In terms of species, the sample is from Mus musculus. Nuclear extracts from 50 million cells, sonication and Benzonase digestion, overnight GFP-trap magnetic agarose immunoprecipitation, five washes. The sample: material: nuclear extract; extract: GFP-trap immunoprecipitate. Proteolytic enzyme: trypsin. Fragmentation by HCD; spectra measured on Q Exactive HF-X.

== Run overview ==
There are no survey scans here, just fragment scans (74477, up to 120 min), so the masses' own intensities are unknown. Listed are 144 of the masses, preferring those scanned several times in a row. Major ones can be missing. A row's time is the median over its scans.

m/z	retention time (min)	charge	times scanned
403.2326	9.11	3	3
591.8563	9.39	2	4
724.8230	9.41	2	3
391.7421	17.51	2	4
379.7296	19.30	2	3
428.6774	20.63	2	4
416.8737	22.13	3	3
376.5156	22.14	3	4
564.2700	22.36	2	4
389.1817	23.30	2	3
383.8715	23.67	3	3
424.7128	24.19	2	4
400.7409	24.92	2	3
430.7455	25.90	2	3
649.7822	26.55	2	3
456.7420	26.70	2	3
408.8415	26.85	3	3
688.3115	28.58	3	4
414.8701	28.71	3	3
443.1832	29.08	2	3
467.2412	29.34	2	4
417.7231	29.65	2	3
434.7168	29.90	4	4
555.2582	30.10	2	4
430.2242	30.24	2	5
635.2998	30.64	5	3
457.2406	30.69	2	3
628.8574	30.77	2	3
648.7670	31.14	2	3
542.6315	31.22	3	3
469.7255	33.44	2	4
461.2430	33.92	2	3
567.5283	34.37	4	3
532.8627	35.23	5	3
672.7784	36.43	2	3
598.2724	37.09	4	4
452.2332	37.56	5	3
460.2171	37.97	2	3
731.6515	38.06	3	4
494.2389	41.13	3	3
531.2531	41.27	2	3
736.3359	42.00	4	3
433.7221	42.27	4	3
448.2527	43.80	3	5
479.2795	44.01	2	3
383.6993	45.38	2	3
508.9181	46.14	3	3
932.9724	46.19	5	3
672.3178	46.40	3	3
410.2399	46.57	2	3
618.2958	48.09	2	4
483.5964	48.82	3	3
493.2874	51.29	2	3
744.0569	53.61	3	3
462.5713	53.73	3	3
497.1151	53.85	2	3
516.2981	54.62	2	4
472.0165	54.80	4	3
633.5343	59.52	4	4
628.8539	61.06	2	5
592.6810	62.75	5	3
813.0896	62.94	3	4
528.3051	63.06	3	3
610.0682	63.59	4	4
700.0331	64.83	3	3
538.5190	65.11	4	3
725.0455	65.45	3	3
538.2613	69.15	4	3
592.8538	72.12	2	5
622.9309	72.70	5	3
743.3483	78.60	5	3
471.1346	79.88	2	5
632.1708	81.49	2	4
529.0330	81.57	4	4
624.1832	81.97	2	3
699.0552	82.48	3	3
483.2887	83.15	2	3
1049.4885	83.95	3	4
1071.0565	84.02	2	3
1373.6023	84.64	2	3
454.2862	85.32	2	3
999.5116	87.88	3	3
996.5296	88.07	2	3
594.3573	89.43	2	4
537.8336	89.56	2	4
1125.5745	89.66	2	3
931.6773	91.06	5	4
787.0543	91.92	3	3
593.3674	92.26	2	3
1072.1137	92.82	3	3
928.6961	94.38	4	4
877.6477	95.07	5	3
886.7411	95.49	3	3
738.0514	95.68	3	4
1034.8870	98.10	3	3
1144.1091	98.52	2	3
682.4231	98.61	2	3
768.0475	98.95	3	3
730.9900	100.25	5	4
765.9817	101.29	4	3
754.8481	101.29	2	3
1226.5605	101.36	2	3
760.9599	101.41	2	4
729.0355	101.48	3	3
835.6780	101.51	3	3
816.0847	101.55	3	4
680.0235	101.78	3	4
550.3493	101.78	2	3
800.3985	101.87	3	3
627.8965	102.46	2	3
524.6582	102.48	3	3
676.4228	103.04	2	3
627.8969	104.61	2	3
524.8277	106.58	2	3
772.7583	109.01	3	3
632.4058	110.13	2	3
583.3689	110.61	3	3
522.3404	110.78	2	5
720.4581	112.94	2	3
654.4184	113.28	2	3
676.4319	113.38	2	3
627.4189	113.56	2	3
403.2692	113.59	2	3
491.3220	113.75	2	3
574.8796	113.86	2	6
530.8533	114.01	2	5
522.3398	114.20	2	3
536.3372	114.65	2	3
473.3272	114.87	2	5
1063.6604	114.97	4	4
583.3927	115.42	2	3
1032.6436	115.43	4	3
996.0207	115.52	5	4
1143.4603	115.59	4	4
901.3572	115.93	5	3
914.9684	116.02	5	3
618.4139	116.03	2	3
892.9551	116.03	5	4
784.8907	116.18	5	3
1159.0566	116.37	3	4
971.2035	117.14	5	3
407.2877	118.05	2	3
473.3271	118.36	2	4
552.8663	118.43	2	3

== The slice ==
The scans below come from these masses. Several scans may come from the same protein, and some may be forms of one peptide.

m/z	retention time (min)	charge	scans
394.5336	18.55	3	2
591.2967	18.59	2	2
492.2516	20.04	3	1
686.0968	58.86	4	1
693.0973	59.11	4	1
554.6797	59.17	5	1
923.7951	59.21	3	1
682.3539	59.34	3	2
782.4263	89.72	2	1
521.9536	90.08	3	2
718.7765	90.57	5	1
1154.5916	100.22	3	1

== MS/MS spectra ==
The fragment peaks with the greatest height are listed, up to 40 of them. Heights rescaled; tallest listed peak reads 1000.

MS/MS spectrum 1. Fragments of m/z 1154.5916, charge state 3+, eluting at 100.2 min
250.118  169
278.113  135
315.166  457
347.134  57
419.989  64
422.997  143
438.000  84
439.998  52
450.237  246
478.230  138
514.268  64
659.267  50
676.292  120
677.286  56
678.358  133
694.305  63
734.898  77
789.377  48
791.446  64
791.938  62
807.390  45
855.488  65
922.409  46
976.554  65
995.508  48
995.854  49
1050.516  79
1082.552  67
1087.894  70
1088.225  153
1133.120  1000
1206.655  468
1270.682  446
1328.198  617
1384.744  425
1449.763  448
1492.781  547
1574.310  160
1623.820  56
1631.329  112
Fragment matches:
- 450.237: y7 2+
- 514.268: y8 2+
- 678.358: y11 2+
- 734.898: y12 2+
- 791.446: y13 2+
- 855.488: y14 2+
- 976.554: y16 2+
- 1133.120: y19 2+
- 1206.655: y20 2+
- 1270.682: y21 2+
- 1328.198: y22 2+
- 1384.744: y23 2+
- 1492.781: y25 2+
- 1574.310: y26 2+
- 1631.329: y27 2+
- 1087.894: y27 3+
- 315.166: b3
- 478.230: b4
- 694.305: b6
- 807.390: b7
- 922.409: b8
- 676.292: b6-H2O
- 677.286: b6-NH3
- 789.377: b7-H2O
- 250.118: internal NY-CO
- 278.113: internal NY
- 1088.225: y27 3+ M+1
Matches:
#1 SINYSELDQFPSELEKLISQIQPEVNRER (99%)
Source protein: Lymphocyte-specific helicase (Hells, Q60848)

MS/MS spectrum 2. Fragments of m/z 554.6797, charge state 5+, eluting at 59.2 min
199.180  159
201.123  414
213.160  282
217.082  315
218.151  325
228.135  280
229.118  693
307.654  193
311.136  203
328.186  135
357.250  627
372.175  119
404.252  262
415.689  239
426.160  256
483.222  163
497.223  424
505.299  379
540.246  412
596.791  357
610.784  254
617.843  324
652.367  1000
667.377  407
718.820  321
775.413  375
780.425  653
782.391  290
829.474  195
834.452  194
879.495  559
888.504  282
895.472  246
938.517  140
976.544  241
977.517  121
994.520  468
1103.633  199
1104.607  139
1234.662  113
Fragment matches:
- 218.151: y2
- 404.252: y4
- 888.504: y8
- 1103.633: y10
- 1234.662: y11
- 617.843: y11 2+
- 667.377: y12 2+
- 775.413: y14 2+
- 307.654: b5 2+
- 372.175: b6 2+
- 415.689: b7 2+
- 497.223: b8 2+
- 610.784: b10 2+
- 718.820: b12 2+
- 201.123: y2-NH3
Matches:
#1 RGREDESYNISEVMSKEEILSVAK (90%)
Source protein: Lymphocyte-specific helicase (Hells, Q60848)

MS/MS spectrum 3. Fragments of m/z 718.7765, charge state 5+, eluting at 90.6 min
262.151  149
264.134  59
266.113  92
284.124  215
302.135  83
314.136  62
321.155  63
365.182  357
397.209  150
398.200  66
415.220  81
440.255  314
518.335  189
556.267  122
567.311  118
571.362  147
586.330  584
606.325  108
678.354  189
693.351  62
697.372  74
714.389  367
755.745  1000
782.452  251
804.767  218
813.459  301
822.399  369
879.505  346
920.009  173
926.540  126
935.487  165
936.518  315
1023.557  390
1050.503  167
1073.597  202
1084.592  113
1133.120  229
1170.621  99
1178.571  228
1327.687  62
Against scan 1, the neutral mass is about 128.09 Da heavier. Recurring here: that scan's y11 2+ and y19 2+. Shifted by that mass: scan 1's b4 to 606.325 (b5 here), b6 to 822.399 (b7 here), b7 to 935.487 (b8 here), b8 to 1050.503 (b9 here).
Fragment matches:
- 678.354: y11 2+
- 920.009: y15 2+
- 1084.592: y18 2+
- 1133.120: y19 2+
- 755.745: y19 3+
- 804.767: y20 3+
- 606.325: b5
- 693.351: b6
- 822.399: b7
- 935.487: b8
- 1050.503: b9
- 1178.571: b10
- 314.136: internal PSE
Matches:
#1 KSINYSELDQFPSELEKLISQIQPEVNRER (90%)
Source protein: Lymphocyte-specific helicase (Hells, Q60848)

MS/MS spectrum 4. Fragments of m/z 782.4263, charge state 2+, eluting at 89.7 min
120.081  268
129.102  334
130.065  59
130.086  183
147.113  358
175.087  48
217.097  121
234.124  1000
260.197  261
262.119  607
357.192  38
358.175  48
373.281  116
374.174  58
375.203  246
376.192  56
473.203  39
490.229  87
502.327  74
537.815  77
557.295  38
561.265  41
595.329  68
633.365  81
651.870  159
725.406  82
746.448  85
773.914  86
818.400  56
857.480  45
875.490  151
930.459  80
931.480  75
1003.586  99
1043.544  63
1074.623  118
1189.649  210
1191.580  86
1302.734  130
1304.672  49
Fragment matches:
- 147.113: y1
- 260.197: y2
- 373.281: y3
- 502.327: y4
- 633.365: y5
- 746.448: y6
- 875.490: y7
- 1003.586: y8
- 1074.623: y9
- 537.815: y9 2+
- 1189.649: y10
- 595.329: y10 2+
- 1302.734: y11
- 651.870: y11 2+
- 725.406: y12 2+
- 262.119: b2
- 375.203: b3
- 490.229: b4
- 561.265: b5
- 818.400: b7
- 931.480: b8
- 1191.580: b10
- 129.102: y1-H2O
- 130.086: y1-NH3
- 857.480: y7-H2O
- 357.192: b3-H2O
- 358.175: b3-NH3
- 473.203: b4-NH3
- 234.124: a2
- 773.914: p-NH3 2+
- 374.174: internal ELM
- 120.081: immonium F
Matches:
#1 NFLDAKELMELLK (99%)
Source protein: Lymphocyte-specific helicase (Hells, Q60848)

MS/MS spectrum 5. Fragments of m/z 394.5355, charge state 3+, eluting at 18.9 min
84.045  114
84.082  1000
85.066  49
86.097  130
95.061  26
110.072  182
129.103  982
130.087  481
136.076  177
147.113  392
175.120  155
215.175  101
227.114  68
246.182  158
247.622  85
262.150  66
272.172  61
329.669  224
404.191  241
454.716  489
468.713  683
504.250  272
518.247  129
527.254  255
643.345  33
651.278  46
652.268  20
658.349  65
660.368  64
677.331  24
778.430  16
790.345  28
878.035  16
Fragment matches:
- 147.113: y1
- 246.182: y2
- 660.368: y5
- 651.278: b5
- 404.191: b6 2+
- 468.713: b7 2+
- 518.247: b8 2+
- 129.103: y1-H2O
- 130.087: y1-NH3
- 643.345: y5-NH3
- 227.114: b2-NH3
- 790.345: b6-NH3
- 84.045: immonium E-H2O
- 84.082: immonium K-NH3
- 136.076: immonium Y
Matches:
#1 SRDYEREVK (99%)
Source protein: Lymphocyte-specific helicase (Hells, Q60848)

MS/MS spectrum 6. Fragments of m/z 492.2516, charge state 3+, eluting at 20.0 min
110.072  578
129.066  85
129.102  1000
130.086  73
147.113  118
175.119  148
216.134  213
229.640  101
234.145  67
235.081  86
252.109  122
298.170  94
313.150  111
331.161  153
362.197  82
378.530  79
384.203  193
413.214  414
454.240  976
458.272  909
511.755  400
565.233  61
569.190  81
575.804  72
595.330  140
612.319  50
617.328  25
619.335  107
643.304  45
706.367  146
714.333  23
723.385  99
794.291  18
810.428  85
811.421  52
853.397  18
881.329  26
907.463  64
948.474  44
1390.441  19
Fragment matches:
- 147.113: y1
- 234.145: y2
- 362.197: y3
- 619.335: y6
- 706.367: y7
- 948.474: y10
- 612.319: y12 2+
- 252.109: b2
- 129.102: y1-H2O
- 130.086: y1-NH3
- 216.134: y2-H2O
- 235.081: b2-NH3
- 110.072: immonium H
Matches:
#1 NHFKGGQSGLSQSK (99%)
Source protein: Lymphocyte-specific helicase (Hells, Q60848)

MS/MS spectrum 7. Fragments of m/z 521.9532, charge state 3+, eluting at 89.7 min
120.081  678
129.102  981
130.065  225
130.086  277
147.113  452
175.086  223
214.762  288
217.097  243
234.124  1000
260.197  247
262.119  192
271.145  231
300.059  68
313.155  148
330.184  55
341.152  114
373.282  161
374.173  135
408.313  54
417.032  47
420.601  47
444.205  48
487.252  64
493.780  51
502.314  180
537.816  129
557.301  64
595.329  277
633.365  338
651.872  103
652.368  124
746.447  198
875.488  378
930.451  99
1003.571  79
Same neutral mass as scan 4, at another charge and at about the same time. The peaks in common include scan 4's y3, y5, y6, y7, y8, y9 2+, y10 2+ and y11 2+.
Fragment matches:
- 147.113: y1
- 260.197: y2
- 373.282: y3
- 633.365: y5
- 746.447: y6
- 875.488: y7
- 1003.571: y8
- 537.816: y9 2+
- 595.329: y10 2+
- 651.872: y11 2+
- 262.119: b2
- 129.102: y1-H2O
- 130.086: y1-NH3
- 493.780: y8-NH3 2+
- 234.124: a2
- 374.173: internal ELM
- 120.081: immonium F
- 652.368: y11 2+ M+1
Matches:
#1 NFLDAKELMELLK (99%)
Source protein: Lymphocyte-specific helicase (Hells, Q60848)

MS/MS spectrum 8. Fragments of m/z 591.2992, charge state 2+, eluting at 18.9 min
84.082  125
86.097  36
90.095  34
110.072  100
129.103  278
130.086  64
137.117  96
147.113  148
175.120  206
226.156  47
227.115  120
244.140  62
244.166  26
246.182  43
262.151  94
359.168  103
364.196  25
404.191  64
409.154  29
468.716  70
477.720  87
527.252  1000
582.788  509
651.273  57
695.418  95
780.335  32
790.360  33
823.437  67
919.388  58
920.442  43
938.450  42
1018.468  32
Same neutral mass as scan 5, in a different charge state and at about the same time. Shared peaks include that scan's b5, b6 2+, b7 2+, y1 and y2.
Fragment matches:
- 147.113: y1
- 246.182: y2
- 823.437: y6
- 938.450: y7
- 244.140: b2
- 359.168: b3
- 651.273: b5
- 404.191: b6 2+
- 468.716: b7 2+
- 129.103: y1-H2O
- 130.086: y1-NH3
- 920.442: y7-H2O
- 227.115: b2-NH3
- 790.360: b6-NH3
- 919.388: b7-NH3
- 1018.468: b8-NH3
- 582.788: p-NH3 2+
- 84.082: immonium K-NH3
Matches:
#1 SRDYEREVK (99%)
Source protein: Lymphocyte-specific helicase (Hells, Q60848)

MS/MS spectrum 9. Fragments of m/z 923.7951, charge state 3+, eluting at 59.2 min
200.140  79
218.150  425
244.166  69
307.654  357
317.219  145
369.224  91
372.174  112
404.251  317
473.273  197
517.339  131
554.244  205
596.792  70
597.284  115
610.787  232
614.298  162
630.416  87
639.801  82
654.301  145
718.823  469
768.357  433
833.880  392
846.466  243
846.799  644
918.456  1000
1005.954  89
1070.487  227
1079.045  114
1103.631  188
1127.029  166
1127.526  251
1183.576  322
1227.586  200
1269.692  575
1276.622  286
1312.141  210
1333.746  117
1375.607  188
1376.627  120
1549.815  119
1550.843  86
Same neutral mass as scan 2, in a different charge state and at about the same time. Shared peaks include scan 2's b5 2+, b6 2+, b10 2+, b12 2+, y2, y4 and y10.
Fragment matches:
- 218.150: y2
- 317.219: y3
- 404.251: y4
- 517.339: y5
- 630.416: y6
- 1103.631: y10
- 1333.746: y12
- 1549.815: y14
- 614.298: b5
- 307.654: b5 2+
- 372.174: b6 2+
- 554.244: b9 2+
- 610.787: b10 2+
- 654.301: b11 2+
- 718.823: b12 2+
- 768.357: b13 2+
- 833.880: b14 2+
- 1005.954: b17 2+
- 1070.487: b18 2+
- 1127.029: b19 2+
- 1183.576: b20 2+
- 1276.622: b22 2+
- 1312.141: b23 2+
- 200.140: y2-H2O
- 1127.526: b19 2+ M+1
Matches:
#1 RGREDESYNISEVMSKEEILSVAK (99%)
Source protein: Lymphocyte-specific helicase (Hells, Q60848)

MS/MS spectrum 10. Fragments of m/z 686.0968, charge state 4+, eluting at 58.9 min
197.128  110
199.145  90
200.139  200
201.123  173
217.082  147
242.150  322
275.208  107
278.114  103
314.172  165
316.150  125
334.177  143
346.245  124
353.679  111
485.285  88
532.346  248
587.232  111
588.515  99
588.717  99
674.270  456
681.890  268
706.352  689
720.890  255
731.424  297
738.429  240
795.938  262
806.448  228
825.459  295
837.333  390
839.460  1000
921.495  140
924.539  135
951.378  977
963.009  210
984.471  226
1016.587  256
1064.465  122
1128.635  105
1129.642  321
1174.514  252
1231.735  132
Fragment matches:
- 275.208: y2
- 346.245: y3
- 532.346: y5
- 1016.587: y9
- 1231.735: y11
- 681.890: y12 2+
- 731.424: y13 2+
- 795.938: y14 2+
- 839.460: y15 2+
- 587.232: b5
- 674.270: b6
- 837.333: b7
- 951.378: b8
- 1064.465: b9
- 200.139: internal AK
- 201.123: internal IS
- 217.082: internal ES
- 278.114: internal YN
- 316.150: internal SEV
Matches:
#1 GREDESYNISEVMSKEEILSVAKK (99%)
Source protein: Lymphocyte-specific helicase (Hells, Q60848)

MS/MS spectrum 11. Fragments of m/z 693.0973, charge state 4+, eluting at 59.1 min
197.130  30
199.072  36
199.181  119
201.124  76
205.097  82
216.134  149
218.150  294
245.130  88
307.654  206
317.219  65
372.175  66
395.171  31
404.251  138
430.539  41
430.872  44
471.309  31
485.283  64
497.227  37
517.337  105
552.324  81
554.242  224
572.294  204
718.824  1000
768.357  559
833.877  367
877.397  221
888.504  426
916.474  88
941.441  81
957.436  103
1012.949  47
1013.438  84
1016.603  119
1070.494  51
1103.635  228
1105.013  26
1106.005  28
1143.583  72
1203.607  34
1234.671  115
The same neutral mass as scan 2, at another charge and at about the same time. Recurring here: that scan's b6 2+, b8 2+, b12 2+, y2, y4, y8, y10 and y11.
Fragment matches:
- 218.150: y2
- 317.219: y3
- 404.251: y4
- 517.337: y5
- 888.504: y8
- 1016.603: y9
- 1103.635: y10
- 552.324: y10 2+
- 1234.671: y11
- 307.654: b5 2+
- 372.175: b6 2+
- 497.227: b8 2+
- 554.242: b9 2+
- 718.824: b12 2+
- 768.357: b13 2+
- 833.877: b14 2+
- 877.397: b15 2+
- 941.441: b16 2+
- 1070.494: b18 2+
- 201.124: y2-NH3
- 216.134: internal SK
Matches:
#1 RGREDESYNISEVMSKEEILSVAK (99%)
Source protein: Lymphocyte-specific helicase (Hells, Q60848)

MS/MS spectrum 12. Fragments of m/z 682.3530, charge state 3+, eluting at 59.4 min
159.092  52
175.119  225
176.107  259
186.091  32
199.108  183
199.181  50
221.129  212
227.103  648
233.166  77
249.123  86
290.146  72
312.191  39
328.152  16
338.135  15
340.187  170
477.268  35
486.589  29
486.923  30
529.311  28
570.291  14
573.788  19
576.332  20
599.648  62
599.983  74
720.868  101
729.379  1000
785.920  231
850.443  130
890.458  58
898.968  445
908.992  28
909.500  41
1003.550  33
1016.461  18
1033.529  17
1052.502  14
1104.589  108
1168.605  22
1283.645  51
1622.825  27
Fragment matches:
- 175.119: y1
- 290.146: y2
- 573.788: y9 2+
- 729.379: y12 2+
- 785.920: y13 2+
- 850.443: y14 2+
- 898.968: y15 2+
- 599.648: y15 3+
- 249.123: b2
- 1016.461: y8-NH3
- 720.868: y12-NH3 2+
- 890.458: y15-NH3 2+
- 570.291: b5-H2O
- 221.129: a2
- 199.108: internal TP
- 227.103: internal PE
- 312.191: internal IPT
- 328.152: internal TPE
- 340.187: internal PEI
- 599.983: y15 3+ M+1
Matches:
#1 FTPEIPTLLYHGTREDR (90%)
Source protein: Lymphocyte-specific helicase (Hells, Q60848)

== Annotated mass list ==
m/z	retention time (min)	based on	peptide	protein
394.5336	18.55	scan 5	SRDYEREVK	Hells
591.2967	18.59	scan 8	SRDYEREVK	Hells
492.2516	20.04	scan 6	NHFKGGQSGLSQSK	Hells
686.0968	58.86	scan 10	GREDESYNISEVMSKEEILSVAKK	Hells
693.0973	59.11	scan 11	RGREDESYNISEVMSKEEILSVAK	Hells
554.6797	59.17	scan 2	RGREDESYNISEVMSKEEILSVAK	Hells
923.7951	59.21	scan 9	RGREDESYNISEVMSKEEILSVAK	Hells
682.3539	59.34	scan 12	FTPEIPTLLYHGTREDR	Hells
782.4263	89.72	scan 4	NFLDAKELMELLK	Hells
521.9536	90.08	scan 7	NFLDAKELMELLK	Hells
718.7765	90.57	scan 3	KSINYSELDQFPSELEKLISQIQPEVNRER	Hells
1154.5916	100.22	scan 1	SINYSELDQFPSELEKLISQIQPEVNRER	Hells

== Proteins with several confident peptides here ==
- Scans 1, 2, 3, 4, 5, 6, 7, 8, 9, 10, 11 and 12: 8 peptides of Lymphocyte-specific helicase (Hells, Q60848). These scans cover residues 113-137, 276-292, 497-526 and 733-768 of its 821 residues.